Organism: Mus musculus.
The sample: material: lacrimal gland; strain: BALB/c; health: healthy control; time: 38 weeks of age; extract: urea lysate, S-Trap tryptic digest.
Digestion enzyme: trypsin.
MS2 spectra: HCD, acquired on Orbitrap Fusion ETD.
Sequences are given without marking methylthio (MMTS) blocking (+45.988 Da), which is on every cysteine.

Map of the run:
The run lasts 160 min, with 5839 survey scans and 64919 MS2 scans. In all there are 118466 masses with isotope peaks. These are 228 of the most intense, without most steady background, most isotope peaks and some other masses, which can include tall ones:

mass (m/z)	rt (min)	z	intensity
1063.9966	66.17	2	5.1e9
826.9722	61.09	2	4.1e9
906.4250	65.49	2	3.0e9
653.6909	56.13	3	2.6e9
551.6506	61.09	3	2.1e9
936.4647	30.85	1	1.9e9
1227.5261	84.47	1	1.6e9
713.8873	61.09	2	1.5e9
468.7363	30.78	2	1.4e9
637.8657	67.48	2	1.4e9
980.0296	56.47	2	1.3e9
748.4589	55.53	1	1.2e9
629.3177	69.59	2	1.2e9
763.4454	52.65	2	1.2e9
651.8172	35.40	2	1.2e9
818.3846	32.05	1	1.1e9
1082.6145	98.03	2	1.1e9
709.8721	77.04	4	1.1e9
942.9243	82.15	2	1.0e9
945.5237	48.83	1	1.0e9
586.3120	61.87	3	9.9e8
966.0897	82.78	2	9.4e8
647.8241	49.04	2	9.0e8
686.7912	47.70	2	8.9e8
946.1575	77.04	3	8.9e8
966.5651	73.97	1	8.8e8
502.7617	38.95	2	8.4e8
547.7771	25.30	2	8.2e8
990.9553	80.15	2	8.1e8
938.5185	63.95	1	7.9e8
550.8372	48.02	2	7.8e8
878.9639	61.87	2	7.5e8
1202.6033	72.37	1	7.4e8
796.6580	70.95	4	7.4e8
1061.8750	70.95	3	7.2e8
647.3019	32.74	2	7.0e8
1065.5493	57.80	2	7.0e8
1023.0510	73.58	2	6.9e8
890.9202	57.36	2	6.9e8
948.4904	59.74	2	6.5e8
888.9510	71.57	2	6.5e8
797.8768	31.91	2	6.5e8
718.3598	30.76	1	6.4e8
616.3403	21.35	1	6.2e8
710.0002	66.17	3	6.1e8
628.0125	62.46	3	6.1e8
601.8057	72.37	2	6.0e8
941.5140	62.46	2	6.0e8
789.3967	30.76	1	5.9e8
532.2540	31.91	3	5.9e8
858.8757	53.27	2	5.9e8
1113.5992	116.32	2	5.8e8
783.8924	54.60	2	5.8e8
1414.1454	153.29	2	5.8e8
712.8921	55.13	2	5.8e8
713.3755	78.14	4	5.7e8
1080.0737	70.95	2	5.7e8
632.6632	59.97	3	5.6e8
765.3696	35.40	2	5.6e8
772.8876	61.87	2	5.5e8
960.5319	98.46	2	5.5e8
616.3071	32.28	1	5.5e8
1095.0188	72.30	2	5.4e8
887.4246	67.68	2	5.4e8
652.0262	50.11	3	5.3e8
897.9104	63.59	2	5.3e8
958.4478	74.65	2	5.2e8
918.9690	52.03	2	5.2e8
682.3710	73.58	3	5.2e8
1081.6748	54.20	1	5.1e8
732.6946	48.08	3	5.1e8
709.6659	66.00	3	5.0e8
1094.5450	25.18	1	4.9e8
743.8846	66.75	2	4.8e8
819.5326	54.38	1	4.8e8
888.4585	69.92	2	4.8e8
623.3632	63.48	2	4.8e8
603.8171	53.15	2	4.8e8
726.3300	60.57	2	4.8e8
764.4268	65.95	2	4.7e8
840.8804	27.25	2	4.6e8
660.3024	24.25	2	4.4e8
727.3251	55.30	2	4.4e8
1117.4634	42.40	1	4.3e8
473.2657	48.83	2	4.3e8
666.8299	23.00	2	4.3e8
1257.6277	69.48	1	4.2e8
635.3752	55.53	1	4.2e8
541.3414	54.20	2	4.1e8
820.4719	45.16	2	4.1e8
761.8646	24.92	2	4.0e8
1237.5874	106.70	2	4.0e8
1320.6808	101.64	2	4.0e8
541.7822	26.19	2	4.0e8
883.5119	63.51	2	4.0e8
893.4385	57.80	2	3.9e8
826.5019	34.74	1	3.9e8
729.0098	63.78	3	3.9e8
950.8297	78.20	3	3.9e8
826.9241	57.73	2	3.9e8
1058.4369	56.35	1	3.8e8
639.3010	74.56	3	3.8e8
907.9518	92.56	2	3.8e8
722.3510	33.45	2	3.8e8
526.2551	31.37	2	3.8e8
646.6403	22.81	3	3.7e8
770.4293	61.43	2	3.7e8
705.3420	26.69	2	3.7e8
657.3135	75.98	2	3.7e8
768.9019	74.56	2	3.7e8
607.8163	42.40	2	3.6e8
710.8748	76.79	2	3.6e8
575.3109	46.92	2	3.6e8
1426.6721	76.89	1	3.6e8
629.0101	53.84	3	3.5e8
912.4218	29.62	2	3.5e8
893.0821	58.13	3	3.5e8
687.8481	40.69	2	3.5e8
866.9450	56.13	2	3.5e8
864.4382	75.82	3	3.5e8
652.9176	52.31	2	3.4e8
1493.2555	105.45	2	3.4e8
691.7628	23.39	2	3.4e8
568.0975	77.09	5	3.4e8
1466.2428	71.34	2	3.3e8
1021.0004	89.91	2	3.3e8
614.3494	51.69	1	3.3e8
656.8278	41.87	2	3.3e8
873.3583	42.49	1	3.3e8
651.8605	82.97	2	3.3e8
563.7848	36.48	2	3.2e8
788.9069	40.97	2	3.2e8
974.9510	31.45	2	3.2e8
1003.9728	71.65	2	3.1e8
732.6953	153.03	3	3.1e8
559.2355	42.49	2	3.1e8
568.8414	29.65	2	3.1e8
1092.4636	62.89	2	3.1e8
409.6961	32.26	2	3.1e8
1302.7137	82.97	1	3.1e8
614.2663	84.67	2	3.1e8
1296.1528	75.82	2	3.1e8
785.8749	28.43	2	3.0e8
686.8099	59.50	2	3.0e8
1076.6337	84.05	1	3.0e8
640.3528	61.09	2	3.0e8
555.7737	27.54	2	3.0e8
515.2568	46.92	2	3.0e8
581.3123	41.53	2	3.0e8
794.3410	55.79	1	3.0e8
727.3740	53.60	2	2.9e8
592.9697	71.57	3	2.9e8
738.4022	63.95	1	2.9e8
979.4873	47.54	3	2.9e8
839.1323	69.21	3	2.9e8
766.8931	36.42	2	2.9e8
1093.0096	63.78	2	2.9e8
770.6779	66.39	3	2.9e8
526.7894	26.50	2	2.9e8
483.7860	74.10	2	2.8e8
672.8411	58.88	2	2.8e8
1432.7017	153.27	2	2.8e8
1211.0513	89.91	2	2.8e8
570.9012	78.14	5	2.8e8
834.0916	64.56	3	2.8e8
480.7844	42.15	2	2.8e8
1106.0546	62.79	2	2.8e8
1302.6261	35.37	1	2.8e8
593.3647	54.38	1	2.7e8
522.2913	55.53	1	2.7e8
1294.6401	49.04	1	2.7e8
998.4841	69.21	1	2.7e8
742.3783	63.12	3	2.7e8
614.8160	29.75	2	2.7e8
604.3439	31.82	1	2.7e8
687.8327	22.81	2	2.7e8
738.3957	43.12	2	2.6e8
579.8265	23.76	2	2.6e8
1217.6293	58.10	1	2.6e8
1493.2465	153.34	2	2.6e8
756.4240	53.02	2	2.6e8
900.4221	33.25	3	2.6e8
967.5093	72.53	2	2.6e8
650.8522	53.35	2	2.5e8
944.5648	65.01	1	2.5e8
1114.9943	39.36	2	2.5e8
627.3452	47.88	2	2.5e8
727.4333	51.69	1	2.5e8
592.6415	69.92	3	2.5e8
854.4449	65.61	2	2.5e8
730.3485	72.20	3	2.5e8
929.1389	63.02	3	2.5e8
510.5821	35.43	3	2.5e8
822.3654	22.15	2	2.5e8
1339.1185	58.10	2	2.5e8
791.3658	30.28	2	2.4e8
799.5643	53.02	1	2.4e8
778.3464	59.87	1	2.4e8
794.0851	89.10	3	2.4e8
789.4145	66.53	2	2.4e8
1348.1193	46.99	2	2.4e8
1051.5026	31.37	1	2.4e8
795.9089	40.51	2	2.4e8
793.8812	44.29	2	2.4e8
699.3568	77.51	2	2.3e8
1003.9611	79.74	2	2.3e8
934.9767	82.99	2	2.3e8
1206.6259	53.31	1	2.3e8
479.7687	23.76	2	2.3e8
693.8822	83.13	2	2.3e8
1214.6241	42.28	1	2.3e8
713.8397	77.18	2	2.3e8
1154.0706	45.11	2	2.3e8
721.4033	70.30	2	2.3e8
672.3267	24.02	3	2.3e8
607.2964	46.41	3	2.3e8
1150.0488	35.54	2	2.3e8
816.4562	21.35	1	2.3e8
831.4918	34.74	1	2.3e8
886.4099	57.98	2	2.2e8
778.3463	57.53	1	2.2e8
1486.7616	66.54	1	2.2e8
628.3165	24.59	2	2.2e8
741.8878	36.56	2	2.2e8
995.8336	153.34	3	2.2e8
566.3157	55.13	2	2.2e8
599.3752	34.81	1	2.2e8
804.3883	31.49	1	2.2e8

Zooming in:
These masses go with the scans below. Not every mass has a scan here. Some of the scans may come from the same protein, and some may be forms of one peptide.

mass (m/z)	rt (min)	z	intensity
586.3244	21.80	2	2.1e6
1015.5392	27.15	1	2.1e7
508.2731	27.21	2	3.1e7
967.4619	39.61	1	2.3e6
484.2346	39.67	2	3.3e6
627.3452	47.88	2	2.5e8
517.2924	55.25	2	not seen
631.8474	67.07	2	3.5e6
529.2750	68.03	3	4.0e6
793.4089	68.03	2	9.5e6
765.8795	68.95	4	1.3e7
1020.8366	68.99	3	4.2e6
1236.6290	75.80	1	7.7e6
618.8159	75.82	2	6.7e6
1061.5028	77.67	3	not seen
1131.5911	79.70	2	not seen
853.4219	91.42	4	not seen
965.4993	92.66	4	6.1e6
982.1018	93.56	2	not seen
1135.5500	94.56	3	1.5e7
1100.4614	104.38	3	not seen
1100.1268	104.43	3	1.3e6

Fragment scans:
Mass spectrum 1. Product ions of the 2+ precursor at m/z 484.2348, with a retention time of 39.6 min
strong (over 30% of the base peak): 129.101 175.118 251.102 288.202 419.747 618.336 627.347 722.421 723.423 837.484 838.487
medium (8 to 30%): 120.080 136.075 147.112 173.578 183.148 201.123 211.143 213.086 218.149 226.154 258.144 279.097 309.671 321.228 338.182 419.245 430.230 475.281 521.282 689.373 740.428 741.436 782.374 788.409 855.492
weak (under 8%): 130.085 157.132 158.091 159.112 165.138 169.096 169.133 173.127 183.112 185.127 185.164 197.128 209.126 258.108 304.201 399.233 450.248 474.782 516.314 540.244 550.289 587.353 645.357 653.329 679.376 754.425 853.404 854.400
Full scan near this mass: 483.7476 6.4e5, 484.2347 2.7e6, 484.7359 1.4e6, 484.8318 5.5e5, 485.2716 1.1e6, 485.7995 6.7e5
Best match: DYAPAFQR
Match confidence: 99%
Matched peaks:
  175.118 y1
  450.248 y3
  521.282 y4
  618.336 y5
  309.671 y5^2
  689.373 y6
  279.097 b2
  158.091 y1-NH3
  251.102 a2
  120.080 imm(F)
  136.075 imm(Y)

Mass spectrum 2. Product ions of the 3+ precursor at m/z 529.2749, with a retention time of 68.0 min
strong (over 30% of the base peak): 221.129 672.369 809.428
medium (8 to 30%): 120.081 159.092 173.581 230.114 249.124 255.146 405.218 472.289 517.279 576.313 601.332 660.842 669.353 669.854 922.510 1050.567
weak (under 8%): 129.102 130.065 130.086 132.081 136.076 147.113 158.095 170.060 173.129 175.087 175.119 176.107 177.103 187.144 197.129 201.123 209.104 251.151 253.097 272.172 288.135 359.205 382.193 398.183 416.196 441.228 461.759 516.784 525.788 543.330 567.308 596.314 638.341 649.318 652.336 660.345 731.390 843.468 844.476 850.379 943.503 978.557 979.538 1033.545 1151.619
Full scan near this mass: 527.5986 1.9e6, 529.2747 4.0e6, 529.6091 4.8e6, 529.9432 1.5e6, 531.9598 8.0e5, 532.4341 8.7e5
Best match: TFWTQLHAELSPR
Match confidence: 99%
Matched peaks:
  175.119 y1
  272.172 y2
  359.205 y3
  472.289 y4
  601.332 y5
  672.369 y6
  809.428 y7
  405.218 y7^2
  922.510 y8
  461.759 y8^2
  1050.567 y9
  525.788 y9^2
  1151.619 y10
  576.313 y10^2
  669.353 y11^2
  249.124 b2
  158.095 y1-NH3
  255.146 y2-NH3
  1033.545 y9-NH3
  516.784 y9-H2O^2
  517.279 y9-NH3^2
  567.308 y10-H2O^2
  660.345 y11-H2O^2
  660.842 y11-NH3^2
  649.318 b11-NH3^2
  221.129 a2
  173.129 int(LS-CO)
  201.123 int(LS)
  209.104 int(HA)
  230.114 int(TQ)
  251.151 int(LH)
  288.135 int(WT)
  398.183 int(WTQ-H2O)
  416.196 int(WTQ)
  120.081 imm(F)
  159.092 imm(W)
  669.854 y11^2 isotope

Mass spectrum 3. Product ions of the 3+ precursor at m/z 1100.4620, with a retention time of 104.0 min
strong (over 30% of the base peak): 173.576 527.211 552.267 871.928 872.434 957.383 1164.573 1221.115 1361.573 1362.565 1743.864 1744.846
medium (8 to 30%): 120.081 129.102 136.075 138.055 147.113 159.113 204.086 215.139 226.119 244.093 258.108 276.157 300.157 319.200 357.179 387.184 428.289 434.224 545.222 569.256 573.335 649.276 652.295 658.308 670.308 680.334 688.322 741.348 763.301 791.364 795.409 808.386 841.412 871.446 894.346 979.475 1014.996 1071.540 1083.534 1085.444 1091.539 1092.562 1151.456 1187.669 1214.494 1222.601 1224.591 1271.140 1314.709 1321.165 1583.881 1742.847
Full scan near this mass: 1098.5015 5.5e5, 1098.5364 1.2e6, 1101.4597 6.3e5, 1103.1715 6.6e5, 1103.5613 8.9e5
Best match: ELDQTTPQYMENMEQVFEQCQQFEEK selected as M+1
Match confidence: 90%
Matched peaks:
  147.113 y1
  276.157 y2
  552.267 y4
  680.334 y5
  808.386 y6
  957.383 y7
  1085.444 y8
  1214.494 y9
  1361.573 y10
  688.322 b6
  129.102 y1-H2O
  387.184 y3-H2O
  791.364 y6-NH3
  569.256 b5-H2O
  670.308 b6-H2O
  215.139 a2
  300.157 int(TTP)
  357.179 int(LDQ)
  120.081 imm(F)
  136.075 imm(Y)
  1362.565 y10 isotope

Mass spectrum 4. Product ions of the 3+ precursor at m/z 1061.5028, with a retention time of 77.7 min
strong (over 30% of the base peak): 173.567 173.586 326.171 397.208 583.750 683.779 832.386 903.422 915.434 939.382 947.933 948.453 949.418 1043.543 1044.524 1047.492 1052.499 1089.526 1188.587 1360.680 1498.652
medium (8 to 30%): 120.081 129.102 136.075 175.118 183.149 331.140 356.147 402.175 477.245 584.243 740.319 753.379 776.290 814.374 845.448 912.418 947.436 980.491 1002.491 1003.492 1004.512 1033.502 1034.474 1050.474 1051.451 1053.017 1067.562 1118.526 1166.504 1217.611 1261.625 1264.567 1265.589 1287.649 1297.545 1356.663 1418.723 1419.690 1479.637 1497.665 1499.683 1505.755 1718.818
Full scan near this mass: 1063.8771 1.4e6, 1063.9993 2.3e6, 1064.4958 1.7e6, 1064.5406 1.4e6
Best match: ENEEHHYINMSLPIDAVVSVAPEESWGK selected as M+2
Match confidence: 90%
Matched peaks:
  477.245 y4
  832.386 y7
  903.422 y8
  1002.491 y9
  1089.526 y10
  1188.587 y11
  1287.649 y12
  776.290 b6
  1166.504 b9
  583.750 b9^2
  1297.545 b10
  1497.665 b12
  947.436 b16^2
  129.102 y1-H2O
  814.374 y7-H2O
  683.779 b11-H2O^2
  1479.637 b12-H2O
  740.319 b12-H2O^2
  326.171 int(PID)
  331.140 int(SWG)
  356.147 int(PEE)
  397.208 int(PIDA)
  136.075 imm(Y)
  947.933 b16^2 isotope
  1003.492 y9 isotope

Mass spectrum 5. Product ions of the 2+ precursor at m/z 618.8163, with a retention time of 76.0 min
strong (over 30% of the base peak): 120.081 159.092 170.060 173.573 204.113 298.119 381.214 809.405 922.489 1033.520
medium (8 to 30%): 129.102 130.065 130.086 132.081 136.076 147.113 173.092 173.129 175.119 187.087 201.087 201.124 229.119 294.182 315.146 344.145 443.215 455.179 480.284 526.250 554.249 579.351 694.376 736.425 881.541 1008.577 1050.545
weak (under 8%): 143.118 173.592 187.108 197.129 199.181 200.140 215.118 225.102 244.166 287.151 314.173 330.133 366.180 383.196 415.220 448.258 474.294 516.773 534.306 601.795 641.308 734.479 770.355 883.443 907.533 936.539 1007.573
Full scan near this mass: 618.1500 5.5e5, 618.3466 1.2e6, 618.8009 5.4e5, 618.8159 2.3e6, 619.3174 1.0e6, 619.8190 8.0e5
Best match: WQLDDVVSFK
Match confidence: 99%
Matched peaks:
  147.113 y1
  294.182 y2
  381.214 y3
  480.284 y4
  579.351 y5
  694.376 y6
  809.405 y7
  922.489 y8
  1050.545 y9
  315.146 b2
  129.102 y1-H2O
  130.086 y1-NH3
  1033.520 y9-NH3
  516.773 y9-H2O^2
  298.119 b2-NH3
  287.151 a2
  187.108 int(VS)
  201.124 int(LD-CO)
  229.119 int(LD)
  314.173 int(DVV)
  330.133 int(DDV)
  344.145 int(LDD)
  443.215 int(LDDV)
  120.081 imm(F)
  159.092 imm(W)

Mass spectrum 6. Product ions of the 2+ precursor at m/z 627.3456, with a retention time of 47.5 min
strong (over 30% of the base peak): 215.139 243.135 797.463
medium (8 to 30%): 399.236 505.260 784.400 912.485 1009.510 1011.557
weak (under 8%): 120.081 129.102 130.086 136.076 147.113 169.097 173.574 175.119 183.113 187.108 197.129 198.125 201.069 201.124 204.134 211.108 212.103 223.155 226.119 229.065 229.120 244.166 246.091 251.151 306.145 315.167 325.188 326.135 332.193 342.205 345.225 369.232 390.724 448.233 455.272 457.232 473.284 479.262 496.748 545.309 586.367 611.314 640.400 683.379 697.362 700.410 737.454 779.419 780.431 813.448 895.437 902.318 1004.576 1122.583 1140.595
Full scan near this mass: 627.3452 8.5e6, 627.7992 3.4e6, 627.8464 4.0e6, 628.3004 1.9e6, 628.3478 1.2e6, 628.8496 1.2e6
Best match: LEVDPNIQAVR
Match confidence: 99%
Matched peaks:
  175.119 y1
  345.225 y3
  473.284 y4
  586.367 y5
  700.410 y6
  797.463 y7
  399.236 y7^2
  912.485 y8
  1011.557 y9
  1140.595 y10
  243.135 b2
  342.205 b3
  457.232 b4
  455.272 y4-H2O
  683.379 y6-NH3
  780.431 y7-NH3
  390.724 y7-NH3^2
  448.233 y8-NH3^2
  1122.583 y10-H2O
  215.139 a2
  201.124 int(EV-CO)
  211.108 int(EV-H2O)
  212.103 int(PN)
  229.120 int(EV)
  325.188 int(PNI)

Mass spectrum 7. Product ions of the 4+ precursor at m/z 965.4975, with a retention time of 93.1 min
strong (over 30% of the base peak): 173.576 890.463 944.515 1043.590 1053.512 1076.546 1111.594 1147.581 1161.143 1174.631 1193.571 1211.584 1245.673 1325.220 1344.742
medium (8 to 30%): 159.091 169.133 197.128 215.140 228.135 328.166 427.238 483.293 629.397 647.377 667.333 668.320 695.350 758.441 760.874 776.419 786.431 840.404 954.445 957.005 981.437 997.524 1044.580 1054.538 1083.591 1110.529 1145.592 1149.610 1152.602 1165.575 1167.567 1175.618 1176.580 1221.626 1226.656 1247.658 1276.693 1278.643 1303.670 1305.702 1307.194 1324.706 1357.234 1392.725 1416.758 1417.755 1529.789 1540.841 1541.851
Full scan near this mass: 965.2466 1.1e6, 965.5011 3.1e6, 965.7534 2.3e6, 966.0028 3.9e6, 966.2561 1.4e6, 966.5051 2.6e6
Best match: ELANHFQNVGTPVMVGGGVLAHTILGVAWNETTGQIK
Match confidence: 90%
Matched peaks:
  647.377 y6
  776.419 y7
  890.463 y8
  1076.546 y9
  1147.581 y10
  1303.670 y12
  1416.758 y13
  1111.594 y22^2
  1161.143 y23^2
  1226.656 y24^2
  1324.706 y26^2
  840.404 b7
  954.445 b8
  1053.512 b9
  1110.529 b10
  1211.584 b11
  1165.575 b23^2
  1307.194 b26^2
  1193.571 b11-H2O
  695.350 b13-H2O^2
  760.874 b14-H2O^2
  215.140 a2
  228.135 int(GVA)
  427.238 int(PVMV)
  159.091 imm(W)
  1417.755 y13 isotope

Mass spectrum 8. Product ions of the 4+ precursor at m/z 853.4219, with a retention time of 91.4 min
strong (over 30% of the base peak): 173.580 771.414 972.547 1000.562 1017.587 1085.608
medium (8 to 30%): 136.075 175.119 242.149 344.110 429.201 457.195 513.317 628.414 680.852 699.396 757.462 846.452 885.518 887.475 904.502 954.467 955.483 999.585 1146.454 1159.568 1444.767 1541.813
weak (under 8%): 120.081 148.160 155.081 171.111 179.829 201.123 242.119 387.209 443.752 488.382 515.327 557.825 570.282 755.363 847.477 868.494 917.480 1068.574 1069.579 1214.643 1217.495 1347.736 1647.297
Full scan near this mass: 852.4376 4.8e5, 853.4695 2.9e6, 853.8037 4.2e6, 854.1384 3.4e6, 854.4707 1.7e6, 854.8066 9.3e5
Best match: LPGCVPAAAQPGSYPALSAQ(deam)AAQEPAAFWGPLAR
Match confidence: 20%
Close rivals: LPGCVPAAAQPGSYPALSAQAAQ(deam)EPAAFWGPLAR [20%]; LPGCVPAAAQPGSYPALSAQAAQEPAAFWGPLAR selected as M+1 [15%]
A deamidated peptide is hard to tell from a heavier isotope of the unmodified one.
Matched peaks, taking the likeliest candidate:
  175.119 y1
  513.317 y5
  699.396 y6
  846.452 y7
  1085.608 y10
  1214.643 y11
  755.363 b8
  954.467 b10
  1068.574 y10-NH3
  120.081 imm(F)
  136.075 imm(Y)
  1069.579 y10-NH3 isotope

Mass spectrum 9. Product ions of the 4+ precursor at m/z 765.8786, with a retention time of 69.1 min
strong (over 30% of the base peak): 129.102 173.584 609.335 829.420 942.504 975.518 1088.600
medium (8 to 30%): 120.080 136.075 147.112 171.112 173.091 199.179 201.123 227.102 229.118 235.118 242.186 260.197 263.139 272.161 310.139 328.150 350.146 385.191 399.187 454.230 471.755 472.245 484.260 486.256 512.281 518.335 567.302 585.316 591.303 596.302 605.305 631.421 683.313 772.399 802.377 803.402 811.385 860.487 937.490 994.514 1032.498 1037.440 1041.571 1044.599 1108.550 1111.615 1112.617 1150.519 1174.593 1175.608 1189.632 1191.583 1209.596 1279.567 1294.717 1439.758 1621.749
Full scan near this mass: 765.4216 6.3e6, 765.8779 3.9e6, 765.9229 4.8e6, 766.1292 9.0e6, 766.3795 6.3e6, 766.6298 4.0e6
Best match: LGTAEIEDAMADHPAVPETAVIGYPHDIK
Match confidence: 99%
Matched peaks:
  147.112 y1
  260.197 y2
  512.281 y4
  609.335 y5
  772.399 y6
  829.420 y7
  942.504 y8
  471.755 y8^2
  1041.571 y9
  1112.617 y10
  1439.758 y13
  171.112 b2
  272.161 b3
  472.245 b5
  1621.749 b16
  811.385 b16^2
  129.102 y1-H2O
  242.186 y2-H2O
  454.230 b5-H2O
  802.377 b16-H2O^2
  310.139 int(PET-H2O)
  328.150 int(PET)
  350.146 int(DHP)
  399.187 int(PETA)
  136.075 imm(Y)

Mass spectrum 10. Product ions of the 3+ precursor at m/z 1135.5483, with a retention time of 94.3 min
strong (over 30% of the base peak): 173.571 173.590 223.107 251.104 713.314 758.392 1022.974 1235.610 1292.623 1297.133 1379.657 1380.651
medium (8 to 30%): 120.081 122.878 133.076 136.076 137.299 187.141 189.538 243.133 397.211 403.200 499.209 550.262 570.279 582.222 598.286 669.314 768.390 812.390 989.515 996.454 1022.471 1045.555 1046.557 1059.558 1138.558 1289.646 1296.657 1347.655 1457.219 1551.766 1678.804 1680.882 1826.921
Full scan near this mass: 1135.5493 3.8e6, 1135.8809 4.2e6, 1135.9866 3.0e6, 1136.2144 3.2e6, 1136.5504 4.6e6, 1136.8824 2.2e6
Best match: SYIEGYVPSQADVAVFEAVSGPPPADLCHALR
Match confidence: 90%
Matched peaks:
  758.392 y6
  1138.558 y10
  1235.610 y11
  1292.623 y12
  1379.657 y13
  1678.804 y16
  1297.133 y25^2
  251.104 b2
  713.314 b6
  812.390 b7
  996.454 b9
  223.107 a2
  397.211 int(PADL)
  598.286 int(PSQADV)
  120.081 imm(F)
  136.076 imm(Y)
  1380.651 y13 isotope

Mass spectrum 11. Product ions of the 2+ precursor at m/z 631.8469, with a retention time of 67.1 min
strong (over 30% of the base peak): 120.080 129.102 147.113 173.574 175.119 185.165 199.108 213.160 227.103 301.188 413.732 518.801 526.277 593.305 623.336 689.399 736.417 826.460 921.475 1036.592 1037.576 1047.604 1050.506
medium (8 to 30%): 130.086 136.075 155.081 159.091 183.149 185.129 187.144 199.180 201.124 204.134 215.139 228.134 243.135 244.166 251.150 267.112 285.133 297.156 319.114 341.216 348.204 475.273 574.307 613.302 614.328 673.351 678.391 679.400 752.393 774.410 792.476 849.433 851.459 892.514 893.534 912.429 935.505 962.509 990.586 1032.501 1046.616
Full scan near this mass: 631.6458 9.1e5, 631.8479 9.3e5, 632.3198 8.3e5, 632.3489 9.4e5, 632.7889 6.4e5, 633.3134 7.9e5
Best match: PEPLHFQLPGK
Match confidence: 99%
Matched peaks:
  147.113 y1
  204.134 y2
  301.188 y3
  689.399 y6
  826.460 y7
  413.732 y7^2
  1036.592 y9
  518.801 y9^2
  227.103 b2
  849.433 b7
  962.509 b8
  129.102 y1-H2O
  130.086 y1-NH3
  199.108 a2
  623.336 precursor-NH3^2
  348.204 int(PLH)
  526.277 int(LHFQ)
  736.417 int(PLHFQL)
  120.080 imm(F)

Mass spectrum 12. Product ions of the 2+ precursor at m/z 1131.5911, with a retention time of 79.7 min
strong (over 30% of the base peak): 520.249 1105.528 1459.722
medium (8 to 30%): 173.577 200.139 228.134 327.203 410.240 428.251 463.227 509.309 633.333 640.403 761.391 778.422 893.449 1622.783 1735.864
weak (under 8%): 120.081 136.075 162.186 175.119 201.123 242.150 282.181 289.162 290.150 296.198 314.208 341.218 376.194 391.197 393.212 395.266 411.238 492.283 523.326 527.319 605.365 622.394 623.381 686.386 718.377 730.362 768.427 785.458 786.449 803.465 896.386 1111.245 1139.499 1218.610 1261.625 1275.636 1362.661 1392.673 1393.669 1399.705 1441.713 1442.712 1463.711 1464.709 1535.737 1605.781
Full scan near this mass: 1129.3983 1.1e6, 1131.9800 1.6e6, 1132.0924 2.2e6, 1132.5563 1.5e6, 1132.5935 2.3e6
Best match: NLVTVLYPSGIPDDQLQAYR
Match confidence: 99%
Matched peaks:
  175.119 y1
  778.422 y6
  893.449 y7
  1105.528 y9
  1218.610 y10
  1275.636 y11
  1362.661 y12
  1459.722 y13
  730.362 y13^2
  1622.783 y14
  1735.864 y15
  228.134 b2
  327.203 b3
  428.251 b4
  527.319 b5
  640.403 b6
  803.465 b7
  520.249 y4-NH3
  633.333 y5-NH3
  761.391 y6-NH3
  1441.713 y13-H2O
  410.240 b4-H2O
  509.309 b5-H2O
  622.394 b6-H2O
  623.381 b6-NH3
  785.458 b7-H2O
  200.139 a2
  201.123 int(VT)
  242.150 int(QL)
  296.198 int(LVT-H2O)
  314.208 int(LVT)
  136.075 imm(Y)
  1442.712 y13-H2O isotope

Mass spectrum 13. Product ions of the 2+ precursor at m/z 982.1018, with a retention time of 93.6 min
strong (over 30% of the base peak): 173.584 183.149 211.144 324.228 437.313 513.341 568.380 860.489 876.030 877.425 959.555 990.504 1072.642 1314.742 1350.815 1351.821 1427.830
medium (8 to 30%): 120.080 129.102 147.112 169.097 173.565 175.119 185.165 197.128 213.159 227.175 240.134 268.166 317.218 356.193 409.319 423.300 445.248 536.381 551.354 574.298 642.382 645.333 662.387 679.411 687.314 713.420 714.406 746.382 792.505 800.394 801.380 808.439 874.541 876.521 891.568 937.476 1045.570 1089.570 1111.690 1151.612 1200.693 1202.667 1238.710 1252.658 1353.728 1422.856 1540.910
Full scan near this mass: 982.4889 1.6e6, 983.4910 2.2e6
Best match: LVPLLLNQLVFAEPVAVK
Match confidence: 99%
Matched peaks:
  147.112 y1
  317.218 y3
  513.341 y5
  642.382 y6
  713.420 y7
  860.489 y8
  959.555 y9
  1072.642 y10
  1200.693 y11
  1314.742 y12
  1427.830 y13
  1540.910 y14
  876.030 y16^2
  213.159 b2
  423.300 b4
  536.381 b5
  891.568 b8
  129.102 y1-H2O
  874.541 b8-NH3
  185.165 a2
  183.149 int(PL-CO)
  197.128 int(VP)
  211.144 int(PL)
  227.175 int(LL)
  268.166 int(PVA)
  324.228 int(PLL)
  356.193 int(LNQ)
  437.313 int(PLLL)
  551.354 int(PLLLN)
  679.411 int(PLLLNQ)
  120.080 imm(F)

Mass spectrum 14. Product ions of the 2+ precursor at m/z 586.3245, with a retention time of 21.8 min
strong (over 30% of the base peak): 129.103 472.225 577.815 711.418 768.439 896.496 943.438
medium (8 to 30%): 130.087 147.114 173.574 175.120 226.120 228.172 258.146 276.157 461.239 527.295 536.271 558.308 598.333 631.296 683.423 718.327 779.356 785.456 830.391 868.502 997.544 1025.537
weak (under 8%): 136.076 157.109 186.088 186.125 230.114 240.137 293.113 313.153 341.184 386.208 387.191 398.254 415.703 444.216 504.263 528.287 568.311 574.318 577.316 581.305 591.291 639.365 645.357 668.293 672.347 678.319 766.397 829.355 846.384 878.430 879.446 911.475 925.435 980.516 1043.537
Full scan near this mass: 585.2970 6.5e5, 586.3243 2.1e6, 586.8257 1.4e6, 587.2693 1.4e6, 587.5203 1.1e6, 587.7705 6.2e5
Best match: RQLEALGQEK
Match confidence: 99%
Matched peaks:
  147.114 y1
  276.157 y2
  461.239 y4
  574.318 y5
  645.357 y6
  398.254 b3
  527.295 b4
  598.333 b5
  711.418 b6
  768.439 b7
  896.496 b8
  1025.537 b9
  129.103 y1-H2O
  130.087 y1-NH3
  258.146 y2-H2O
  386.208 y3-H2O
  387.191 y3-NH3
  444.216 y4-NH3
  997.544 y9-H2O
  581.305 b5-NH3
  504.263 b9-H2O^2
  683.423 a6
  868.502 a8
  577.316 precursor-H2O^2
  577.815 precursor-NH3^2

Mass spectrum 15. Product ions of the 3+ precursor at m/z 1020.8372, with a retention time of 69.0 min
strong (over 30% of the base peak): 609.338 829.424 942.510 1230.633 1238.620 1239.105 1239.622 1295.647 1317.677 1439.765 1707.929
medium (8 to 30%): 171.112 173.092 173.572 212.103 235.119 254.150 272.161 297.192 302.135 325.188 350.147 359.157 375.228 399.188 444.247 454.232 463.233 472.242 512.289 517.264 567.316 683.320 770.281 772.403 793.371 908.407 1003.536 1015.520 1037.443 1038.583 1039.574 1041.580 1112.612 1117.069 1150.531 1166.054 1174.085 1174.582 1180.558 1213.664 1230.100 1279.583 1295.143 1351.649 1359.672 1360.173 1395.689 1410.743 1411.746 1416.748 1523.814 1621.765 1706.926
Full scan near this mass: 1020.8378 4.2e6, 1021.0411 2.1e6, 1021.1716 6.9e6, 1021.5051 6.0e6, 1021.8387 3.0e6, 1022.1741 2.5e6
Same neutral mass as scan 9, at another charge and at about the same time. Recurring here: that scan's y4, y5, y6, y7, y8, y9, y10 and y13.
Best match: LGTAEIEDAMADHPAVPETAVIGYPHDIK
Match confidence: 99%
Matched peaks:
  375.228 y3
  512.289 y4
  609.338 y5
  772.403 y6
  829.424 y7
  942.510 y8
  1041.580 y9
  1112.612 y10
  1213.664 y11
  1439.765 y13
  1706.926 y16
  1015.520 y19^2
  1174.085 y22^2
  1238.620 y23^2
  1295.143 y24^2
  1359.672 y25^2
  171.112 b2
  272.161 b3
  472.242 b5
  1621.765 b16
  1230.100 y23-NH3^2
  254.150 b3-H2O
  325.188 b4-H2O
  454.232 b5-H2O
  567.316 b6-H2O
  444.247 a5
  173.092 int(TA)
  235.119 int(HP)
  302.135 int(TAE)
  350.147 int(DHP)
  359.157 int(GTAE)
  399.188 int(PETA)
  463.233 int(PHDI)
  1174.582 y22^2 isotope
  1295.647 y24^2 isotope
  1360.173 y25^2 isotope
  1707.929 y16 isotope

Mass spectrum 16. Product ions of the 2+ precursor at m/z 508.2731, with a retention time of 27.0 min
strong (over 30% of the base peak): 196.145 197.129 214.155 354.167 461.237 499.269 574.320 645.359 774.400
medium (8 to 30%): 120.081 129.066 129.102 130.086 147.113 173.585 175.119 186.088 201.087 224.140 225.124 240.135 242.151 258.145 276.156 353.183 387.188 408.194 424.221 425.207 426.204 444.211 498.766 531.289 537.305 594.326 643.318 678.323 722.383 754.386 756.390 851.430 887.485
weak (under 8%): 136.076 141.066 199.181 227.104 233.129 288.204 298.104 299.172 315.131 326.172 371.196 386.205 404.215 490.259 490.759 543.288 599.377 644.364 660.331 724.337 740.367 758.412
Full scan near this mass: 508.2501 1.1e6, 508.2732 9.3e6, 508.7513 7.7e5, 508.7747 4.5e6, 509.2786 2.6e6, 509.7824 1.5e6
Against scan 14, the neutral mass is about 156.10 Da lighter. Recurring here: scan 14's y1, y2, y4, y5 and y6. Moved by the same mass: scan 14's b3 to 242.151 (b2 here), b4 to 371.196 (b3 here).
Best match: QLEALGQEK
Match confidence: 99%
Matched peaks:
  147.113 y1
  276.156 y2
  404.215 y3
  461.237 y4
  574.320 y5
  645.359 y6
  774.400 y7
  887.485 y8
  242.151 b2
  371.196 b3
  129.102 y1-H2O
  130.086 y1-NH3
  258.145 y2-H2O
  386.205 y3-H2O
  387.188 y3-NH3
  444.211 y4-NH3
  756.390 y7-H2O
  224.140 b2-H2O
  225.124 b2-NH3
  353.183 b3-H2O
  354.167 b3-NH3
  424.221 b4-H2O
  425.207 b4-NH3
  537.305 b5-H2O
  594.326 b6-H2O
  722.383 b7-H2O
  851.430 b8-H2O
  214.155 a2
  499.269 precursor-H2O^2
  186.088 int(GQ)
  201.087 int(EA)
  299.172 int(LGQ)
  315.131 int(GQE)

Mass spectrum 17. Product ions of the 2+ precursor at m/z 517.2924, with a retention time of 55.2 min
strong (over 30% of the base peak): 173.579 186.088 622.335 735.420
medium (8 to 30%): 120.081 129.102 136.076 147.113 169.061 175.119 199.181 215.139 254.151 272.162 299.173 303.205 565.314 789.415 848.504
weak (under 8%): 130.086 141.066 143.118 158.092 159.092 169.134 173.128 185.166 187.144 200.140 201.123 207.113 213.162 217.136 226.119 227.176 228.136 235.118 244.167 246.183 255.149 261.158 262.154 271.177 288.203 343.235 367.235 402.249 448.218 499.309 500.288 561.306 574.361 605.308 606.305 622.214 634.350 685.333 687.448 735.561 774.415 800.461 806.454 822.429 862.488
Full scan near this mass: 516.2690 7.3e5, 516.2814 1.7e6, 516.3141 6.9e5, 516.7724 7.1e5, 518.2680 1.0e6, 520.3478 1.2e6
Best match: ANILGYNLR
Match confidence: 99%
Matched peaks:
  175.119 y1
  288.203 y2
  402.249 y3
  565.314 y4
  622.335 y5
  735.420 y6
  848.504 y7
  186.088 b2
  299.173 b3
  605.308 y5-NH3
  169.061 b2-NH3
  158.092 a2
  271.177 a3
  199.181 int(IL-CO)
  200.140 int(NI-CO)
  227.176 int(IL)
  228.136 int(NI)
  448.218 int(LGYN)
  136.076 imm(Y)

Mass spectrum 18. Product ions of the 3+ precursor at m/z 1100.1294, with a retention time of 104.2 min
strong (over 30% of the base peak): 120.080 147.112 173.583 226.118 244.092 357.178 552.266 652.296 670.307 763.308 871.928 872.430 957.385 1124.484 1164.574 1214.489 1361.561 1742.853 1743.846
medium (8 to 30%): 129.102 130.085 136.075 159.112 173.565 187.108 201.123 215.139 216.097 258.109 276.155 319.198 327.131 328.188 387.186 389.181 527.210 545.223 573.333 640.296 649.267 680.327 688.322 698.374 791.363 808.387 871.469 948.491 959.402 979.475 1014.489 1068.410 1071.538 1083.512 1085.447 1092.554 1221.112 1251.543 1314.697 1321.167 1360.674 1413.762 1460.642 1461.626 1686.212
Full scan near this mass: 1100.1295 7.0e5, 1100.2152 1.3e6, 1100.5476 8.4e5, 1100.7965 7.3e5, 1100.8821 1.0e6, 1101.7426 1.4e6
Best match: ELDQTTPQYMENMEQVFEQCQQFEEK
Match confidence: 90%
Matched peaks:
  147.112 y1
  276.155 y2
  552.266 y4
  680.327 y5
  808.387 y6
  957.385 y7
  1085.447 y8
  1214.489 y9
  1361.561 y10
  1460.642 y11
  688.322 b6
  129.102 y1-H2O
  130.085 y1-NH3
  387.186 y3-H2O
  791.363 y6-NH3
  1068.410 y8-NH3
  670.307 b6-H2O
  215.139 a2
  357.178 int(LDQ)
  389.181 int(PQY)
  649.267 int(PQYME)
  763.308 int(PQYMEN)
  120.080 imm(F)
  136.075 imm(Y)

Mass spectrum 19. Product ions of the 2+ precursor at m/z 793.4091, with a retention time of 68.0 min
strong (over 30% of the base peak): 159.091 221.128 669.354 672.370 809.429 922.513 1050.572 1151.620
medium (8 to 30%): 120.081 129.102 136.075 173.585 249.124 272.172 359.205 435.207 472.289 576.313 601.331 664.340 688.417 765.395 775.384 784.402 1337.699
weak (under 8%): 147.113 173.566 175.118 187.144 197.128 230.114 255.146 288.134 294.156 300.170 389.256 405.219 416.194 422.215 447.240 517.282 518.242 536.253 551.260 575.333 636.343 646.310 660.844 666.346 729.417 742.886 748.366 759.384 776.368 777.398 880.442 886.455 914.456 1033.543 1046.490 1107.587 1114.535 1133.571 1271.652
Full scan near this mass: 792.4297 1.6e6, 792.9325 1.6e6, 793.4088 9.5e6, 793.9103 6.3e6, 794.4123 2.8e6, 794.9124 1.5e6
The same neutral mass as scan 2, in a different charge state and at about the same time. Shared peaks include scan 2's y6, y7, y7^2, y8, y9, y10, y10^2 and y11^2.
Best match: TFWTQLHAELSPR
Match confidence: 99%
Matched peaks:
  175.118 y1
  272.172 y2
  359.205 y3
  472.289 y4
  601.331 y5
  672.370 y6
  809.429 y7
  405.219 y7^2
  922.513 y8
  1050.572 y9
  1151.620 y10
  576.313 y10^2
  1337.699 y11
  669.354 y11^2
  742.886 y12^2
  249.124 b2
  435.207 b3
  536.253 b4
  777.398 b6
  914.456 b7
  1114.535 b9
  255.146 y2-NH3
  1033.543 y9-NH3
  517.282 y9-NH3^2
  660.844 y11-NH3^2
  518.242 b4-H2O
  759.384 b6-H2O
  221.128 a2
  886.455 a7
  784.402 precursor-H2O^2
  230.114 int(TQ)
  288.134 int(WT)
  416.194 int(WTQ)
  120.081 imm(F)
  159.091 imm(W)

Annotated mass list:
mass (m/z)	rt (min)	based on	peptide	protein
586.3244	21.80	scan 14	RQLEALGQEK	Krt8 (or a close relative)
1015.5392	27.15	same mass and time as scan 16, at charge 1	QLEALGQEK	Krt8 (or a close relative)
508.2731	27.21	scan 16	QLEALGQEK	Krt8 (or a close relative)
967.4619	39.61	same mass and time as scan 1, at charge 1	DYAPAFQR	Gal3st2
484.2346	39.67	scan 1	DYAPAFQR	Gal3st2
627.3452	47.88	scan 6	LEVDPNIQAVR	Krt8 (or a close relative)
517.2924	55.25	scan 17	ANILGYNLR	Gal3st2
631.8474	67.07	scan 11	PEPLHFQLPGK	Ufsp2
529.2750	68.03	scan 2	TFWTQLHAELSPR	Gal3st2
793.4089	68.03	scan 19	TFWTQLHAELSPR	Gal3st2
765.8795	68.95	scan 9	LGTAEIEDAMADHPAVPETAVIGYPHDIK	Acss1
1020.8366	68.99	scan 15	LGTAEIEDAMADHPAVPETAVIGYPHDIK	Acss1
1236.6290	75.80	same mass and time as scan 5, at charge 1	WQLDDVVSFK	Gal3st2
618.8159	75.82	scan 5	WQLDDVVSFK	Gal3st2
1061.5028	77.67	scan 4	ENEEHHYINMSLPIDAVVSVAPEESWGK selected as M+2	Ufsp2
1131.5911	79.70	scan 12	NLVTVLYPSGIPDDQLQAYR	Ufsp2
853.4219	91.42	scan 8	LPGCVPAAAQPGSYPALSAQ(deam)AAQEPAAFWGPLAR (only a guess)	Acss1, if the peptide is right
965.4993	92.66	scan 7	ELANHFQNVGTPVMVGGGVLAHTILGVAWNETTGQIK	Ufsp2
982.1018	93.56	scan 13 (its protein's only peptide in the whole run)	LVPLLLNQLVFAEPVAVK	Scyl3 (rests on one peptide)
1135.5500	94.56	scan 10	SYIEGYVPSQADVAVFEAVSGPPPADLCHALR	Eef1b
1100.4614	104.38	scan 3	ELDQTTPQYMENMEQVFEQCQQFEEK selected as M+1	Pacsin2
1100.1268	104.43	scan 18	ELDQTTPQYMENMEQVFEQCQQFEEK	Pacsin2

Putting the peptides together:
- Scans 1, 2, 5, 17 and 19: 4 peptides of Galactose-3-O-sulfotransferase 2 (Gal3st2, Q6XQH0). These scans cover residues 153-160, 240-249, 286-298 and 343-351 of its 394 residues.
- Scans 4, 7, 11 and 12: 4 peptides of Ufm1-specific protease 2 (Ufsp2, Q99K23). These scans cover residues 129-156, 188-198, 200-219 and 377-413 of its 461 residues.
- Scans 6, 14 and 16: 3 peptides of Keratin, type II cytoskeletal 8 (Krt8, P11679). These scans cover residues 84-94 and 155-164 of its 490 residues.